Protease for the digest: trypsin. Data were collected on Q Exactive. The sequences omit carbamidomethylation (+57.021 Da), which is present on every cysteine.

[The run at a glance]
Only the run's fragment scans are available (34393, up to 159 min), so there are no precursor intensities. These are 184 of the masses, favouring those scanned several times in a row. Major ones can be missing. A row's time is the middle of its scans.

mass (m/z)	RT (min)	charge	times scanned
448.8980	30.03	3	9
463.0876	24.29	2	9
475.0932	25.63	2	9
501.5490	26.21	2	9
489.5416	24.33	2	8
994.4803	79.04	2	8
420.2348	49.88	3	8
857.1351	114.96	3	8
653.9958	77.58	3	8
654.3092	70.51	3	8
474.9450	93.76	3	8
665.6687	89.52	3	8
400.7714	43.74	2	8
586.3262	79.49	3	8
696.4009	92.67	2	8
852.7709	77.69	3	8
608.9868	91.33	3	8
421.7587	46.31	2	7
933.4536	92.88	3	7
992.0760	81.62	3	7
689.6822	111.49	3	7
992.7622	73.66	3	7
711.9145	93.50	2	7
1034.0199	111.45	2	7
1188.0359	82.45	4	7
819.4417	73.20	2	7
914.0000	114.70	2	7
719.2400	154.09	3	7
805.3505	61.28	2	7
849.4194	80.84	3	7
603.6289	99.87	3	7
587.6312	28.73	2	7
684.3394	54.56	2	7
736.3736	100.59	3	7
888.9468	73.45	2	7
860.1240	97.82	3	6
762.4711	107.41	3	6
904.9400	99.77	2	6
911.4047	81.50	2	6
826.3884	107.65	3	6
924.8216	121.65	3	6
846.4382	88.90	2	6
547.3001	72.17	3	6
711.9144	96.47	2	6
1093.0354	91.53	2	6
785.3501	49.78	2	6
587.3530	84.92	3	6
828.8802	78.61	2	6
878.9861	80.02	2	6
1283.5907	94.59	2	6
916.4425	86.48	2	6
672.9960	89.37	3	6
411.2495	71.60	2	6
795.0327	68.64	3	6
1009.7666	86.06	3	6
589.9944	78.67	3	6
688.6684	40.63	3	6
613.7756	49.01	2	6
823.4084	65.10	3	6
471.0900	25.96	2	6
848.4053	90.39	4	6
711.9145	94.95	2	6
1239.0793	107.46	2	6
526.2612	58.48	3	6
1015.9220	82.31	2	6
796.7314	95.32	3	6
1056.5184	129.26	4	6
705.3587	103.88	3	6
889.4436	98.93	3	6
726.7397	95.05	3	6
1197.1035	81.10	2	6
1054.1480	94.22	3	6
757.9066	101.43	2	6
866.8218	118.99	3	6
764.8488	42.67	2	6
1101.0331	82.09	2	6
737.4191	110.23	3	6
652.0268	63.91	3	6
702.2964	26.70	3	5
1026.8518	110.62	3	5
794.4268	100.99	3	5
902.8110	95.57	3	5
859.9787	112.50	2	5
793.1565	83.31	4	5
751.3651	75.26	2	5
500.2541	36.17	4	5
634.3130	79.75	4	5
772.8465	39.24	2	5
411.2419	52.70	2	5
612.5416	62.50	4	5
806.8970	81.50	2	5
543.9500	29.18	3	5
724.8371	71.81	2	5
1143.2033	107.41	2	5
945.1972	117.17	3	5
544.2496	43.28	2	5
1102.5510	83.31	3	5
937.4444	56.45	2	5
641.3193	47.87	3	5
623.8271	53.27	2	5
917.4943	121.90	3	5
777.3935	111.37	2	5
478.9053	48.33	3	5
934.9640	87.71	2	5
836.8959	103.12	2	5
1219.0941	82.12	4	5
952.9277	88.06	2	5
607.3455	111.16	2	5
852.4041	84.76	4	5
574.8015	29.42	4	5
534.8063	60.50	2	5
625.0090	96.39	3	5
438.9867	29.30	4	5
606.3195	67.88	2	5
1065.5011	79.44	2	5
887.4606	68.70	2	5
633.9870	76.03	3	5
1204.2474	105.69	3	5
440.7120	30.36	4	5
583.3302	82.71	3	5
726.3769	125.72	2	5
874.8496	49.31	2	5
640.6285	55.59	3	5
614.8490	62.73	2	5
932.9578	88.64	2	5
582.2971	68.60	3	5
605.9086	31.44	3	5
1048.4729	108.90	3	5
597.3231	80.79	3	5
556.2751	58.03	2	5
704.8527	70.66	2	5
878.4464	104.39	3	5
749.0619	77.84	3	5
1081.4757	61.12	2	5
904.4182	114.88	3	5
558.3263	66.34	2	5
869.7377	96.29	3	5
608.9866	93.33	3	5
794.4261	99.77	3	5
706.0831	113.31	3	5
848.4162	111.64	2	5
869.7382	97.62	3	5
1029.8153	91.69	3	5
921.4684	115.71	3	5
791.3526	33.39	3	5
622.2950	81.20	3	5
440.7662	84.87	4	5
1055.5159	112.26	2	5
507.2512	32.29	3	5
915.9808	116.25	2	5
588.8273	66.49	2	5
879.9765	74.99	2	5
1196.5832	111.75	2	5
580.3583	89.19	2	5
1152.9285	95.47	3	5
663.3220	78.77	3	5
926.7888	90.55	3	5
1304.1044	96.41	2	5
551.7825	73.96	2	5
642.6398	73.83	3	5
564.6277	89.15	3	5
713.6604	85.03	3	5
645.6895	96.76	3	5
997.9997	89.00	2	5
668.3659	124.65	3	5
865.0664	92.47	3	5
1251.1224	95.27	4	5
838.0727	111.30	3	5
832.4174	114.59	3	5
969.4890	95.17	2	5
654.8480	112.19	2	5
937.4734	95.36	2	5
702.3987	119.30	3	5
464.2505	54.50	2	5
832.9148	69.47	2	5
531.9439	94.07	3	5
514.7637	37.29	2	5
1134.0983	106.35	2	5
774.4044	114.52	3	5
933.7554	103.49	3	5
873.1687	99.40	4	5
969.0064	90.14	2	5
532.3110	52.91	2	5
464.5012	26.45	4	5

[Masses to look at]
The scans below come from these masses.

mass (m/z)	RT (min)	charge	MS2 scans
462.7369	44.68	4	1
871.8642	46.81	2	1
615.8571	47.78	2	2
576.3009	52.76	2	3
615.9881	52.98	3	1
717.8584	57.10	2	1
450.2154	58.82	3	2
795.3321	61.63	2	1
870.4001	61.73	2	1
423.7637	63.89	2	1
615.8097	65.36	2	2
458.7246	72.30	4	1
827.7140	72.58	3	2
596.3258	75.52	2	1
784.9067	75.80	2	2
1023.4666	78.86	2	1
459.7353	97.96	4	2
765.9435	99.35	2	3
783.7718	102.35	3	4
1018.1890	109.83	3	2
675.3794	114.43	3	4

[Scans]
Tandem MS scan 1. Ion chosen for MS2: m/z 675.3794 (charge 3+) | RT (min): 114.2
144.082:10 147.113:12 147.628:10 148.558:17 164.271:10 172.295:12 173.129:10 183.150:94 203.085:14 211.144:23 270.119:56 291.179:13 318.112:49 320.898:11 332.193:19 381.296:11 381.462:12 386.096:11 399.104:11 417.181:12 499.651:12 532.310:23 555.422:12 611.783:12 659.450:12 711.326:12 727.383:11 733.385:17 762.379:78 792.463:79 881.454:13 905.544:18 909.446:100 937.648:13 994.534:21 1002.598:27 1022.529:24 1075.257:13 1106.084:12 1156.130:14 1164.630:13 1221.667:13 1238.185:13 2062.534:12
Assignment: RISFEEFLPIFLSIGQK
Est. probability: 99%
What each peak is:
y1: 147.113
y3: 332.193
y5: 532.310
b6: 762.379
y7: 792.463
a7: 881.454
y8: 905.544
b7: 909.446
a8: 994.534
y9: 1002.598
b8: 1022.529

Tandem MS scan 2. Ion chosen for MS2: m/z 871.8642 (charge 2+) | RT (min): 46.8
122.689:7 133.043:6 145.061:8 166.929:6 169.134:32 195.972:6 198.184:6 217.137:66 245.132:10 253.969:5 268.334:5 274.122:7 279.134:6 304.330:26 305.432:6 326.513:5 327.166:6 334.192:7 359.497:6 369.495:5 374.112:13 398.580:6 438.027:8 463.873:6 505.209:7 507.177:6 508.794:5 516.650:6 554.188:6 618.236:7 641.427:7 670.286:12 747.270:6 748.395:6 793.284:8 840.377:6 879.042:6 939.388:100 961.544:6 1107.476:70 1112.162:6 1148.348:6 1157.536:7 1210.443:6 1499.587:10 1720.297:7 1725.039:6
Assignment: IMSGSCPAPGDCSFEK
Est. probability: 80%
What each peak is:
imm. C(cam): 133.043
int SG: 145.061
a2: 217.137
b2: 245.132
b6-H2O: 618.236
y5: 670.286
y8: 939.388
y10: 1107.476

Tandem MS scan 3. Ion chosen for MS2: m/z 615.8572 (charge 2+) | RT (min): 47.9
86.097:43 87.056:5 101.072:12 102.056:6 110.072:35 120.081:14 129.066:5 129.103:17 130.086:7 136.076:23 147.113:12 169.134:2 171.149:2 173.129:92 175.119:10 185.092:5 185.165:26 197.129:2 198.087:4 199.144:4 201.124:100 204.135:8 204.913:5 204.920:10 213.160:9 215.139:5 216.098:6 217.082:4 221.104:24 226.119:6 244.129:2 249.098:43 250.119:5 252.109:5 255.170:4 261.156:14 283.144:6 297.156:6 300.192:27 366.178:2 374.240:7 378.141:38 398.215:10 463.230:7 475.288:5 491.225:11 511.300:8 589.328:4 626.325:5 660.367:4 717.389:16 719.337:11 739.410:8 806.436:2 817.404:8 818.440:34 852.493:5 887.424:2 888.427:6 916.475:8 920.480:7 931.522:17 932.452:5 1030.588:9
Assignment: TVVITGANTGIGK
Est. probability: 98%
What each peak is:
imm. L/I: 86.097
imm. N: 87.056
int GA-CO: 101.072
int GA: 129.066
y1-H2O: 129.103
y1-NH3: 130.086
y1: 147.113
int VV-CO: 171.149
a2: 173.129
int VI-CO: 185.165
int IT-H2O: 197.129
int NT-H2O: 198.087
int VV: 199.144
b2: 201.124
y2: 204.135
int VI: 213.160
int IT: 215.139
int NT: 216.098
b3: 300.192
y4: 374.240
y5: 475.288
y6: 589.328
y7: 660.367
y8: 717.389
y9: 818.440
y10: 931.522
y11: 1030.588

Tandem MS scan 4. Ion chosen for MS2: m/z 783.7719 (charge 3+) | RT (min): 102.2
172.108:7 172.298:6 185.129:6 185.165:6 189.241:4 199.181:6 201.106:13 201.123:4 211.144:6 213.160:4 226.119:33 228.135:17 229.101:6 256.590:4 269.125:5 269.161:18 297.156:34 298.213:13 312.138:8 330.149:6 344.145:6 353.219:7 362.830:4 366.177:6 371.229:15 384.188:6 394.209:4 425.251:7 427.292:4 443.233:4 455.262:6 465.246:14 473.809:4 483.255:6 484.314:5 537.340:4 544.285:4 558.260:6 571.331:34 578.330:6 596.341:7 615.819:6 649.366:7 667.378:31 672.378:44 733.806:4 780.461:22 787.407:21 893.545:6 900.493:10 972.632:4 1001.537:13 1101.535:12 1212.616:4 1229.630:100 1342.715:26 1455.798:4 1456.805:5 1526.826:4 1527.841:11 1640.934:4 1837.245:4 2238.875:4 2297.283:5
Assignment: GGLPGAASVLAILPMTLDTPGNRK
Est. probability: 90%
What each peak is:
int PGA: 226.119
b3: 228.135
int PGN: 269.125
int PGAA: 297.156
int LAI: 298.213
int PMT-H2O: 312.138
int PMT: 330.149
int ASVL: 371.229
int PGAAS: 384.188
y7 2+: 394.209
int LPMT: 443.233
int PGAASV: 483.255
int PMTLD: 558.260
y5: 571.331
y6: 672.378
y7: 787.407
y8: 900.493
y9: 1001.537
y11: 1229.630
y12: 1342.715
y13: 1455.798
y13 isotope: 1456.805
y14: 1526.826

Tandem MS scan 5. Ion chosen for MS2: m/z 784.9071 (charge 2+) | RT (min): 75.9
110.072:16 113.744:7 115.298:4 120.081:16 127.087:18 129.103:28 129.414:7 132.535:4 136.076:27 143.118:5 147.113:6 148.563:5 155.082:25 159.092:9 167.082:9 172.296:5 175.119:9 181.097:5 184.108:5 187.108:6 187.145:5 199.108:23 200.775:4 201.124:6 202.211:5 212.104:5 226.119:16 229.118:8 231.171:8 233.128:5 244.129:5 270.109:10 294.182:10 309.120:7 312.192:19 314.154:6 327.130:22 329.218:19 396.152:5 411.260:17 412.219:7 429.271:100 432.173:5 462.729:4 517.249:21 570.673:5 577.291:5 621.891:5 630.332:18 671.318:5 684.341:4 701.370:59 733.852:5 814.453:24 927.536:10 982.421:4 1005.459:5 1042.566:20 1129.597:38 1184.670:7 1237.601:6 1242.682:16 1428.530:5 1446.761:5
Assignment: GPGDLSDLIAINNNR
Est. probability: 99%
What each peak is:
a2: 127.087
b2: 155.082
y1: 175.119
a3: 184.108
b3: 212.104
int PGD: 270.109
b4-H2O: 309.120
b4: 327.130
y4: 517.249
y5: 630.332
y6-NH3: 684.341
y6: 701.370
y7: 814.453
y8: 927.536
y9: 1042.566
y10: 1129.597
y11: 1242.682

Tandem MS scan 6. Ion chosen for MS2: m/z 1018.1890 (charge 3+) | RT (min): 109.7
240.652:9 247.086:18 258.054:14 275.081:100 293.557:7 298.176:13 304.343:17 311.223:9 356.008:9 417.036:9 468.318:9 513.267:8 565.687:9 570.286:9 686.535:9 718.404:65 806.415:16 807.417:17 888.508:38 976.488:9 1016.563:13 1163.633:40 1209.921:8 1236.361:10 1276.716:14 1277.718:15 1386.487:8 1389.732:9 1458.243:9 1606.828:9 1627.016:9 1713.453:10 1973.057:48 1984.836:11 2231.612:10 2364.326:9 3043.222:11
Assignment: NCPVTSNAVHPGIVNTDLFQGLPWFLR
Est. probability: 90%
What each peak is:
a2: 247.086
b2-NH3: 258.054
b2: 275.081
int PVT: 298.176
int PVTSNA: 570.286
y5: 718.404
y7: 888.508
y8: 1016.563
y9: 1163.633
y10: 1276.716
y10 isotope: 1277.718
y25 2+: 1389.732
y13: 1606.828
y17: 1973.057

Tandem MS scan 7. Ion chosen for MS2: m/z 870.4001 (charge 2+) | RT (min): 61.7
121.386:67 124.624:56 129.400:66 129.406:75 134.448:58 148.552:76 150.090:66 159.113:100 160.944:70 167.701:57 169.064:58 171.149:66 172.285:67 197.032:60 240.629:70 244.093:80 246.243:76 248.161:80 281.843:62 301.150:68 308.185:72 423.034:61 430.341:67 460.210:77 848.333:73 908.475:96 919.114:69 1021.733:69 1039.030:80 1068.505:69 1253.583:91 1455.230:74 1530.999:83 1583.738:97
Assignment: SVNEGNACLFDDAVTK
Est. probability: 85%
What each peak is:
a2: 159.113
y2: 248.161
b3: 301.150
y8: 908.475
y9: 1068.505
y11: 1253.583

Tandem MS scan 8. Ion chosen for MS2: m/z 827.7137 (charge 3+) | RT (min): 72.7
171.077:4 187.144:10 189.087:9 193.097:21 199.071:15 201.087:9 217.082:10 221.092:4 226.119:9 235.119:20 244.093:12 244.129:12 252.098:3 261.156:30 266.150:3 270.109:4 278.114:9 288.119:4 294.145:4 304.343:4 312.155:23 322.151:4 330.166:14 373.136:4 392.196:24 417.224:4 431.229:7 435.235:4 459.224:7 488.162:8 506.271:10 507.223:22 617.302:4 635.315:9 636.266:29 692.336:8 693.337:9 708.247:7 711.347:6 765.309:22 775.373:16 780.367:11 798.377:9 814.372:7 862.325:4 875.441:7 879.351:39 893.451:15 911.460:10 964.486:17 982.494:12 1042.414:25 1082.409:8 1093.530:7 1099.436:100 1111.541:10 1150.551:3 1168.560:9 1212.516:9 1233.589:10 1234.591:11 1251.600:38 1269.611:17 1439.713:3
Assignment: ESLFPHSIAEGTIGYNEEDMNK
Est. probability: 75%
What each peak is:
a2: 189.087
int GY-CO: 193.097
b2-H2O: 199.071
int AE: 201.087
b2: 217.082
int GY: 221.092
int PH: 235.119
int NE: 244.093
y2-NH3: 244.129
y2: 261.156
int EGT-H2O: 270.109
int YN: 278.114
int EGT: 288.119
b3-H2O: 312.155
int PHS: 322.151
b3: 330.166
int NEE: 373.136
y3: 392.196
int PHSI: 435.235
b4-H2O: 459.224
int NEED: 488.162
int PHSIA: 506.271
y4: 507.223
b12 2+: 635.315
y5: 636.266
b6-H2O: 693.337
b6: 711.347
y6: 765.309
b7-H2O: 780.367
b7: 798.377
y7-NH3: 862.325
y7: 879.351
b8-H2O: 893.451
b8: 911.460
b9-H2O: 964.486
b9: 982.494
y8: 1042.414
y9-NH3: 1082.409
b10-H2O: 1093.530
y9: 1099.436
b10: 1111.541
b11-H2O: 1150.551
b11: 1168.560
y10: 1212.516
b12-H2O: 1251.600
b12: 1269.611
b14: 1439.713

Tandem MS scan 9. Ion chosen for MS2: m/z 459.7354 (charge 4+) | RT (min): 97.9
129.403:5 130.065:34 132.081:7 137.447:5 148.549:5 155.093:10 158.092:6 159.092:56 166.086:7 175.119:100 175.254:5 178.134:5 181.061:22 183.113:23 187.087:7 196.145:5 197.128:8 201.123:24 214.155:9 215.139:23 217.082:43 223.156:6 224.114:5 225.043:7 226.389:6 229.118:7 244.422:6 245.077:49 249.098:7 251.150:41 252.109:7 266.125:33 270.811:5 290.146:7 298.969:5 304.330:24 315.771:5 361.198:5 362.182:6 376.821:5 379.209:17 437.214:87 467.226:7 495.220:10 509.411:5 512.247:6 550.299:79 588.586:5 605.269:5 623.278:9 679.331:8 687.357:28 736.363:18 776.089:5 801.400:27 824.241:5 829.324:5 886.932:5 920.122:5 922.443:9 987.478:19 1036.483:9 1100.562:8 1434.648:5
Assignment: LDELHQLWNHLFDR
Est. probability: 99%
What each peak is:
y1-NH3: 158.092
imm. W: 159.092
y1: 175.119
a2: 201.123
int DE-CO: 217.082
int LH-CO: 223.156
int NH-CO: 224.114
b2: 229.118
int DE: 245.077
int LH: 251.150
int NH: 252.109
int HQ: 266.125
y2: 290.146
int LHQ: 379.209
y3: 437.214
int DELH: 495.220
y4: 550.299
y5: 687.357
b6: 736.363
y6: 801.400
y7: 987.478
y8: 1100.562

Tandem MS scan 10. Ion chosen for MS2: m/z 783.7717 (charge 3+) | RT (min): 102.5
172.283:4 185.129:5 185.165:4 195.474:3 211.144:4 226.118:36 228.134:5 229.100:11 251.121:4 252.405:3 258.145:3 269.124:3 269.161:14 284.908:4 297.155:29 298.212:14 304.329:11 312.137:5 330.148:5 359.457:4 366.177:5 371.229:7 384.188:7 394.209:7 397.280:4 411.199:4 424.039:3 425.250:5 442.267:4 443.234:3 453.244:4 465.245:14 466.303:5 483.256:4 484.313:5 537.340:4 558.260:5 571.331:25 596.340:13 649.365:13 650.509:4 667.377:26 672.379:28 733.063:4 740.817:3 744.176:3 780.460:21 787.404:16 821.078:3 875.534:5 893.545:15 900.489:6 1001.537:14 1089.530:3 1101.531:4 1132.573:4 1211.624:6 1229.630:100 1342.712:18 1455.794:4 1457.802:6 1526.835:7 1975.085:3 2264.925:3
Same precursor as scan 4 and at about the same time. Recurring here: scan 4's y7, y7 2+, y8, y9, y11, y12, y13 and y14.
Assignment: GGLPGAASVLAILPMTLDTPGNRK
Est. probability: 99%
What each peak is:
int PGA: 226.118
b3: 228.134
int ASV: 258.145
int PGN: 269.124
int PGAA: 297.155
int LAI: 298.212
int PMT-H2O: 312.137
int PMT: 330.148
int ASVL: 371.229
int PGAAS: 384.188
y7 2+: 394.209
int VLAI: 397.280
a6: 425.250
int LPMT: 443.234
b6: 453.244
int PGAASV: 483.256
int PMTLD: 558.260
y5: 571.331
y6: 672.379
y7: 787.404
y8: 900.489
y9: 1001.537
y10: 1132.573
y11-H2O: 1211.624
y11: 1229.630
y12: 1342.712
y13: 1455.794
y14: 1526.835

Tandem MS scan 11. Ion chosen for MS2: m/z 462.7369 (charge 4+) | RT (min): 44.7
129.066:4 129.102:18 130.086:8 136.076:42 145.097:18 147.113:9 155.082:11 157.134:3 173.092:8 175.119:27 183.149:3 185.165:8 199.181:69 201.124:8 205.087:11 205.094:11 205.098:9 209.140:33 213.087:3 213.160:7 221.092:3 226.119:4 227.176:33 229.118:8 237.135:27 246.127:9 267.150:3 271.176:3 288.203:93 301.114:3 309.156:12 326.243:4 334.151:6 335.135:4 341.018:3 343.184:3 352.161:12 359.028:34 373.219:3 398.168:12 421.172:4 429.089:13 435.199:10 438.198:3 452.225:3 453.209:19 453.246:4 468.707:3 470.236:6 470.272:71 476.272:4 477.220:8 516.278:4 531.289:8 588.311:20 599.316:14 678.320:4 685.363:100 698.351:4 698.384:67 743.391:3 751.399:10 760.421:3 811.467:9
Assignment: HVDTKEENPLPGAGDIR
Est. probability: 99%
What each peak is:
y1: 175.119
a2: 209.140
int PGA: 226.119
b2: 237.135
y2-NH3: 271.176
y2: 288.203
int GAGD: 301.114
b3-H2O: 334.151
y7 2+: 343.184
b3: 352.161
int PGAGD: 398.168
b4-H2O: 435.199
b4: 453.209
b8-NH3 2+: 468.707
b8 2+: 477.220
y5: 531.289
y6: 588.311
y7: 685.363

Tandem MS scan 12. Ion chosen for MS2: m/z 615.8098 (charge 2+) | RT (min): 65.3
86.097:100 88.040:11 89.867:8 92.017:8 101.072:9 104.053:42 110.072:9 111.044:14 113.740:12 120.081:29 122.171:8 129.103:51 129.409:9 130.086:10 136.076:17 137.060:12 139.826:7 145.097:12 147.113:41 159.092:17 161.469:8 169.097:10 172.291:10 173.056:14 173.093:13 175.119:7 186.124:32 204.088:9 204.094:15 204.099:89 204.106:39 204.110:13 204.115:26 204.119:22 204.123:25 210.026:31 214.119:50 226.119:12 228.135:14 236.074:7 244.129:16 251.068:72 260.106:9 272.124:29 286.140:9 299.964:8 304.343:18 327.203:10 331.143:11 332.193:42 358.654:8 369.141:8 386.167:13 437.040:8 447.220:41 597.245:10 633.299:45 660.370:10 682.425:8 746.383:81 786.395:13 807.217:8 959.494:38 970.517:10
Assignment: DGVNVLWDGQK
Est. probability: 99%
What each peak is:
imm. L/I: 86.097
a1: 88.040
imm. Q: 101.072
y1-H2O: 129.103
y1-NH3: 130.086
y1: 147.113
imm. W: 159.092
b2: 173.056
a3: 244.129
b3: 272.124
int NVL: 327.203
y3: 332.193
b4-NH3: 369.141
b4: 386.167
y4: 447.220
y5: 633.299
y6: 746.383
y8: 959.494

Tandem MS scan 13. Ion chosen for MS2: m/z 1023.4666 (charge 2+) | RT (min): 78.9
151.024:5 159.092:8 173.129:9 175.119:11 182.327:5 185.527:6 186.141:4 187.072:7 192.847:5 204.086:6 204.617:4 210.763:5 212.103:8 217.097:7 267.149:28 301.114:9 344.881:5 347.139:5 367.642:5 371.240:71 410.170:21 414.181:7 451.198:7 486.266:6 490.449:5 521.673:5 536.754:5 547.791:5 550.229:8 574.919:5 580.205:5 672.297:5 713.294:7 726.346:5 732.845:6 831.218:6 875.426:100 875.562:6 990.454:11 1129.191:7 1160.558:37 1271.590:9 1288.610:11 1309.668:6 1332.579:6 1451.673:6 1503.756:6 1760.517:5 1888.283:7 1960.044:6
Assignment: unassigned

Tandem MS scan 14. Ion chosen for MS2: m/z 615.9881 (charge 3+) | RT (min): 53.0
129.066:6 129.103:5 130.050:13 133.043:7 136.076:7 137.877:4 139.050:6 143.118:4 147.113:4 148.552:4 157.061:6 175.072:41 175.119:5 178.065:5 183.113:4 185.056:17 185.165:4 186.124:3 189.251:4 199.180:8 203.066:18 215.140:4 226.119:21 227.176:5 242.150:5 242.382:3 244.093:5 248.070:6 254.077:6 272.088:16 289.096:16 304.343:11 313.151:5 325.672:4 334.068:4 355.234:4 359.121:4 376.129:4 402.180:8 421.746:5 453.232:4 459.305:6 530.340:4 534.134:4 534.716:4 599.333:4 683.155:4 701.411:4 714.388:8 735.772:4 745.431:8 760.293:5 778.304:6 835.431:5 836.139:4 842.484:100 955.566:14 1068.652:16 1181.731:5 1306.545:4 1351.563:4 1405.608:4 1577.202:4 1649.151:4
Assignment: DSSSCQIIIPQSAVGRK
Est. probability: 99%
What each peak is:
y1-H2O: 129.103
imm. C(cam): 133.043
y1: 147.113
a2: 175.072
b2-H2O: 185.056
int II-CO: 199.180
b2: 203.066
int PQ: 226.119
int II: 227.176
int QI: 242.150
int SC: 248.070
b3-H2O: 272.088
int CQ: 289.096
int PQS: 313.151
int QII: 355.234
b4-H2O: 359.121
int SCQ: 376.129
int CQI: 402.180
y8 2+: 421.746
y4: 459.305
y5: 530.340
y7: 745.431
b7-H2O: 760.293
b7: 778.304
y8: 842.484
y9: 955.566
y10: 1068.652
y11: 1181.731

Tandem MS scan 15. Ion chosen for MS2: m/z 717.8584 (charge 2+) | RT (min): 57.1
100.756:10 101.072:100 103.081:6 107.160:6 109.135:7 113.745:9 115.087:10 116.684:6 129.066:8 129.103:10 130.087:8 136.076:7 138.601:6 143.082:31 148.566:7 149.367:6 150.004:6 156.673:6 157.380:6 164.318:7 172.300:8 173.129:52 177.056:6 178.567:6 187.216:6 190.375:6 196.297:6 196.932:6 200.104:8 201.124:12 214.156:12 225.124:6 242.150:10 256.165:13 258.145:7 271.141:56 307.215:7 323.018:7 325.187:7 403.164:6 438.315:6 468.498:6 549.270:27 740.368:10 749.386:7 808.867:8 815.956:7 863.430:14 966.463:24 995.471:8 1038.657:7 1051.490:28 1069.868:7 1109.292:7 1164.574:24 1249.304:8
Assignment: AAQLGMNTVCIEK
Est. probability: 99%
What each peak is:
imm. Q: 101.072
a2: 115.087
y1-H2O: 129.103
y1-NH3: 130.087
b2: 143.082
y2-H2O: 258.145
b3: 271.141
int CIE: 403.164
y4: 549.270
y6: 749.386
y7: 863.430
y9: 1051.490
y10: 1164.574

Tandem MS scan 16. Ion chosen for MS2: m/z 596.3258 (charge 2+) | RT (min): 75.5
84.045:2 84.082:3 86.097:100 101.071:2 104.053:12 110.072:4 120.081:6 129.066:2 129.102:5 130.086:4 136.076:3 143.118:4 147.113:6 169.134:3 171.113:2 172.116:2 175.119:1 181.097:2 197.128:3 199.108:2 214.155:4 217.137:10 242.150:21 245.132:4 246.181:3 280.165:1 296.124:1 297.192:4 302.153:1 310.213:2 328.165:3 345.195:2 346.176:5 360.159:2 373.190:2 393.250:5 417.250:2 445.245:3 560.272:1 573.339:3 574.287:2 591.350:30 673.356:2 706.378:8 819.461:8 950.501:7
Assignment: AGIMLDPTFVK
Est. probability: 99%
What each peak is:
imm. K-NH3: 84.082
imm. L/I: 86.097
a2: 101.071
imm. M: 104.053
imm. F: 120.081
b2: 129.066
y1-H2O: 129.102
y1-NH3: 130.086
int GI-CO: 143.118
y1: 147.113
int GI: 171.113
int PT-H2O: 181.097
int PT: 199.108
a3: 214.155
int IM-CO: 217.137
b3: 242.150
int IM: 245.132
y2: 246.181
int GIM: 302.153
int PTF-H2O: 328.165
a4: 345.195
int PTF: 346.176
int MLD: 360.159
b4: 373.190
y3: 393.250
int PTFV: 445.245
y5-H2O: 573.339
y5: 591.350
y6: 706.378
y7: 819.461
y8: 950.501

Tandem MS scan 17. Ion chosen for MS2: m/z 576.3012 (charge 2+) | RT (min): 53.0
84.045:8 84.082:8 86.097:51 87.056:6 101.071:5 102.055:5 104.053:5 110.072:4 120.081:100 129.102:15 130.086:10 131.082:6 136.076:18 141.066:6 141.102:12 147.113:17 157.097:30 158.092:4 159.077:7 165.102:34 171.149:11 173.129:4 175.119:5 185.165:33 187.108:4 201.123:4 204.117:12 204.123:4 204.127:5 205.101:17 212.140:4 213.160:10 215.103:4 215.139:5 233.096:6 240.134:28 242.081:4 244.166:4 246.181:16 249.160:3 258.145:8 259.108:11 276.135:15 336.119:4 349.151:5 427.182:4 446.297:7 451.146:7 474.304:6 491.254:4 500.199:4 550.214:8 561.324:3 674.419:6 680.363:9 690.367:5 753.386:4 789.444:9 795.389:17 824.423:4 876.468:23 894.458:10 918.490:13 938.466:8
Assignment: FQSVEDSIVK
Est. probability: 99%
What each peak is:
imm. E-H2O: 84.045
imm. K-NH3: 84.082
imm. L/I: 86.097
imm. Q: 101.071
imm. E: 102.055
imm. F: 120.081
y1-H2O: 129.102
y1-NH3: 130.086
y1: 147.113
y2: 246.181
b2-NH3: 259.108
b2: 276.135
y4: 446.297
y5: 561.324
y6: 690.367
y8: 876.468

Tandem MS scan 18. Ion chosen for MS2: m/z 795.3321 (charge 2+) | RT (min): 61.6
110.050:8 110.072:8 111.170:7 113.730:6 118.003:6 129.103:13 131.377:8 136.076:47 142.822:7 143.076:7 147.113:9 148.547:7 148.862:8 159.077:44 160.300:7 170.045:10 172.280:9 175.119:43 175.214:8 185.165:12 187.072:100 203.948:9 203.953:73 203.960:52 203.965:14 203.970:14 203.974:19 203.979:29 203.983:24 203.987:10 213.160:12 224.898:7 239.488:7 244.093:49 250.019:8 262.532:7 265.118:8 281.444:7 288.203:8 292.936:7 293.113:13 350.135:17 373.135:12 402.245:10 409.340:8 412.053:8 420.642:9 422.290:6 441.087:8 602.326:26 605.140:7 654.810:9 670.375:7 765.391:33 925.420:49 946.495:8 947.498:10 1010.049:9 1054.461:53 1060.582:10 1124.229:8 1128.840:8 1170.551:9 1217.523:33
Assignment: DAGEYECYAENLR
Est. probability: 99%
What each peak is:
imm. Y: 136.076
a2: 159.077
y1: 175.119
b2: 187.072
b3: 244.093
int EY-CO: 265.118
y2: 288.203
int EY: 293.113
int GEY: 350.135
b4: 373.135
y3: 402.245
y5: 602.326
y6: 765.391
y7: 925.420
y8: 1054.461
y9: 1217.523

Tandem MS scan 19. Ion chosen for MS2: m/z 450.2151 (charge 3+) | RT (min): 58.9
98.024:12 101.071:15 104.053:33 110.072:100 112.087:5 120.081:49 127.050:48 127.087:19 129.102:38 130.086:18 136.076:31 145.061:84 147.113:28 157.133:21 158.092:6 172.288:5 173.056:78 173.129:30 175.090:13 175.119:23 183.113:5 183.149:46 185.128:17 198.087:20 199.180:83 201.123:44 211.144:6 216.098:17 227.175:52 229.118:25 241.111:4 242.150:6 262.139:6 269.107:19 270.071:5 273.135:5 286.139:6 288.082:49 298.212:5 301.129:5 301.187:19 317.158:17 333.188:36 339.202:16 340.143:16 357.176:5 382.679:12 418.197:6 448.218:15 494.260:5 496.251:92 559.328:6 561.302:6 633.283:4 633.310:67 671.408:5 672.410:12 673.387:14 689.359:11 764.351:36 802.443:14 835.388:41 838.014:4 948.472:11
Assignment: DGDLLAMHYTGR
Est. probability: 99%
What each peak is:
imm. M: 104.053
imm. H: 110.072
imm. R-NH3: 112.087
imm. Y: 136.076
a2: 145.061
int LA-CO: 157.133
y1-NH3: 158.092
b2: 173.056
y1: 175.119
int LA: 185.128
int LL-CO: 199.180
int DL-CO: 201.123
int LL: 227.175
int DL: 229.118
int MH-CO: 241.111
int MH: 269.107
b3-H2O: 270.071
int HY-CO: 273.135
int GDL: 286.139
b3: 288.082
int LLA: 298.212
int HY: 301.129
y5 2+: 317.158
y3: 333.188
int AMH: 340.143
y6 2+: 382.679
y7 2+: 418.197
y4: 496.251
y5: 633.310
y6: 764.351
y7: 835.388
y8: 948.472

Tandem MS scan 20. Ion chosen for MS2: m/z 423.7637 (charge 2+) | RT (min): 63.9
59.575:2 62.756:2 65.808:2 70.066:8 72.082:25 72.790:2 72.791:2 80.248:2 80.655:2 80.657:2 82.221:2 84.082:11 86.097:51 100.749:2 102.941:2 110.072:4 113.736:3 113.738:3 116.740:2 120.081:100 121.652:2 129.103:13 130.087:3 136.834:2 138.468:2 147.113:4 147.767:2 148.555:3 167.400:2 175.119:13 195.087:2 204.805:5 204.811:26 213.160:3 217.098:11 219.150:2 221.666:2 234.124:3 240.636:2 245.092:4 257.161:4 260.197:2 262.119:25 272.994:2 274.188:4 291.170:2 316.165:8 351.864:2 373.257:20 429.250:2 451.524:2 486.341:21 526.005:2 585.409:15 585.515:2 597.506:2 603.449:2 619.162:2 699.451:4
Assignment: FNVLVVR
Est. probability: 99%
What each peak is:
imm. V: 72.082
imm. L/I: 86.097
imm. F: 120.081
y1: 175.119
int VL: 213.160
a2: 234.124
b2-NH3: 245.092
y2-NH3: 257.161
b2: 262.119
y2: 274.188
y3: 373.257
y4: 486.341
y5: 585.409
y6: 699.451

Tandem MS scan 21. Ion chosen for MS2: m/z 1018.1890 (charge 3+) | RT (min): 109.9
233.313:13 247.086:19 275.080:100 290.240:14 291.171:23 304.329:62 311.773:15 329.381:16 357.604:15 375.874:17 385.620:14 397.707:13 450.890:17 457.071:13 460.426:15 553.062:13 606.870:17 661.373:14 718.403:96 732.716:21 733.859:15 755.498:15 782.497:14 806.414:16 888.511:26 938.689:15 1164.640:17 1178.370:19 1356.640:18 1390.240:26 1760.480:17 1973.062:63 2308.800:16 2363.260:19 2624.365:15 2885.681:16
Same precursor as scan 6 and at about the same time. Recurring here: that scan's b2, y5, y7 and y17.
Assignment: NCPVTSNAVHPGIVNTDLFQGLPWFLR
Est. probability: 60%
What each peak is:
a2: 247.086
b2: 275.080
y5: 718.403
y7: 888.511
y17: 1973.062

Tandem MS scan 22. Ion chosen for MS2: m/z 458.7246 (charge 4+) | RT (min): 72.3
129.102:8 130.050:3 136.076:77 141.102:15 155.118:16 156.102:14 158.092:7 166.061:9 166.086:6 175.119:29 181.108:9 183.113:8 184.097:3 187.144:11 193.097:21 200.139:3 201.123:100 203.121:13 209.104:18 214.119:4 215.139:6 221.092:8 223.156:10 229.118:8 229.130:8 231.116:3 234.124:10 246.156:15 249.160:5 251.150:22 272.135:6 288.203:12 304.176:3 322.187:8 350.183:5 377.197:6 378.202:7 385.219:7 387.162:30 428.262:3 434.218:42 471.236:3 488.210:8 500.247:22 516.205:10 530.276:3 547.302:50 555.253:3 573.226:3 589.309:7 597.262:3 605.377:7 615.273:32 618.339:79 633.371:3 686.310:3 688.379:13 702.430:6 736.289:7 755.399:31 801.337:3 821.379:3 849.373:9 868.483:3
Assignment: DIRDDEGYLHALGMAR
Est. probability: 99%
What each peak is:
imm. Y: 136.076
y1-NH3: 158.092
y1: 175.119
int HA-CO: 181.108
int GY-CO: 193.097
a2: 201.123
int HA: 209.104
int GY: 221.092
int LH-CO: 223.156
b2: 229.118
y2-NH3: 229.130
y2: 246.156
int LH: 251.150
int RD: 272.135
int LHA: 322.187
y3: 377.197
y7 2+: 378.202
b3: 385.219
int RDD: 387.162
y4: 434.218
int GYLH: 471.236
b4: 500.247
int RDDE: 516.205
y5-NH3: 530.276
y5: 547.302
b5-H2O: 597.262
b5: 615.273
y6: 618.339
y7: 755.399
b7: 801.337
y8: 868.483

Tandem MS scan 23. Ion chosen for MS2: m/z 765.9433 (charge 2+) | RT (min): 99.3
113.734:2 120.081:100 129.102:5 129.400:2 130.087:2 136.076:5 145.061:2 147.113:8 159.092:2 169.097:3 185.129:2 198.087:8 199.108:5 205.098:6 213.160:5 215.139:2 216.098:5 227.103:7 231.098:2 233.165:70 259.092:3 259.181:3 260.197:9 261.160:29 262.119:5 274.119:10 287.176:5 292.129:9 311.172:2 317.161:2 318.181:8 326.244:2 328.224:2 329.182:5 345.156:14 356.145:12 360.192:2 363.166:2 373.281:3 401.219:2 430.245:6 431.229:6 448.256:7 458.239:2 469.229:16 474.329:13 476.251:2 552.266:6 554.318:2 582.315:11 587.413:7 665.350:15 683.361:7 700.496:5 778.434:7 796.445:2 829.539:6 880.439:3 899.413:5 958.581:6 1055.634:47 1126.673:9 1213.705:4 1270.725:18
Assignment: LFGSAPEEIITLLK
Est. probability: 75%
What each peak is:
imm. F: 120.081
y1-H2O: 129.102
y1-NH3: 130.087
int GS: 145.061
y1: 147.113
int AP: 169.097
int GSA-H2O: 198.087
int PE-CO: 199.108
int FG: 205.098
int IT: 215.139
int GSA: 216.098
int PE: 227.103
int EE-CO: 231.098
a2: 233.165
int EE: 259.092
y2: 260.197
b2: 261.160
int FGS-H2O: 274.119
int FGS: 292.129
b3: 318.181
int IIT: 328.224
int PEE: 356.145
int FGSA: 363.166
y3: 373.281
a5: 448.256
b5-H2O: 458.239
int PEEI: 469.229
y4: 474.329
b5: 476.251
int PEEII: 582.315
y5: 587.413
int PEEIIT: 683.361
y6: 700.496
y7: 829.539
y8: 958.581
y9: 1055.634
y10: 1126.673
y11: 1213.705
y12: 1270.725

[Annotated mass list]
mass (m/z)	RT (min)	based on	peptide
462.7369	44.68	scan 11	HVDTKEENPLPGAGDIR
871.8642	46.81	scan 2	IMSGSCPAPGDCSFEK (uncertain)
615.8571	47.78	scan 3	TVVITGANTGIGK
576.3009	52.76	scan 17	FQSVEDSIVK
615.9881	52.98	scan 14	DSSSCQIIIPQSAVGRK
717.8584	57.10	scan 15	AAQLGMNTVCIEK
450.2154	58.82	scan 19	DGDLLAMHYTGR
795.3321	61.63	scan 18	DAGEYECYAENLR
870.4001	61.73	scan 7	SVNEGNACLFDDAVTK
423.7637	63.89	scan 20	FNVLVVR
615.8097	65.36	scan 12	DGVNVLWDGQK
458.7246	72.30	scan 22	DIRDDEGYLHALGMAR
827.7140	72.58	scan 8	ESLFPHSIAEGTIGYNEEDMNK (uncertain)
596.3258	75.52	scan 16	AGIMLDPTFVK
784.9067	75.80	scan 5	GPGDLSDLIAINNNR
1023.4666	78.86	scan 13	no label
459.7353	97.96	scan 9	LDELHQLWNHLFDR
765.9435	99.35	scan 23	LFGSAPEEIITLLK (uncertain)
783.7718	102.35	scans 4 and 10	GGLPGAASVLAILPMTLDTPGNRK
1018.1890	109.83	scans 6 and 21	NCPVTSNAVHPGIVNTDLFQGLPWFLR
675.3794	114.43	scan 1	RISFEEFLPIFLSIGQK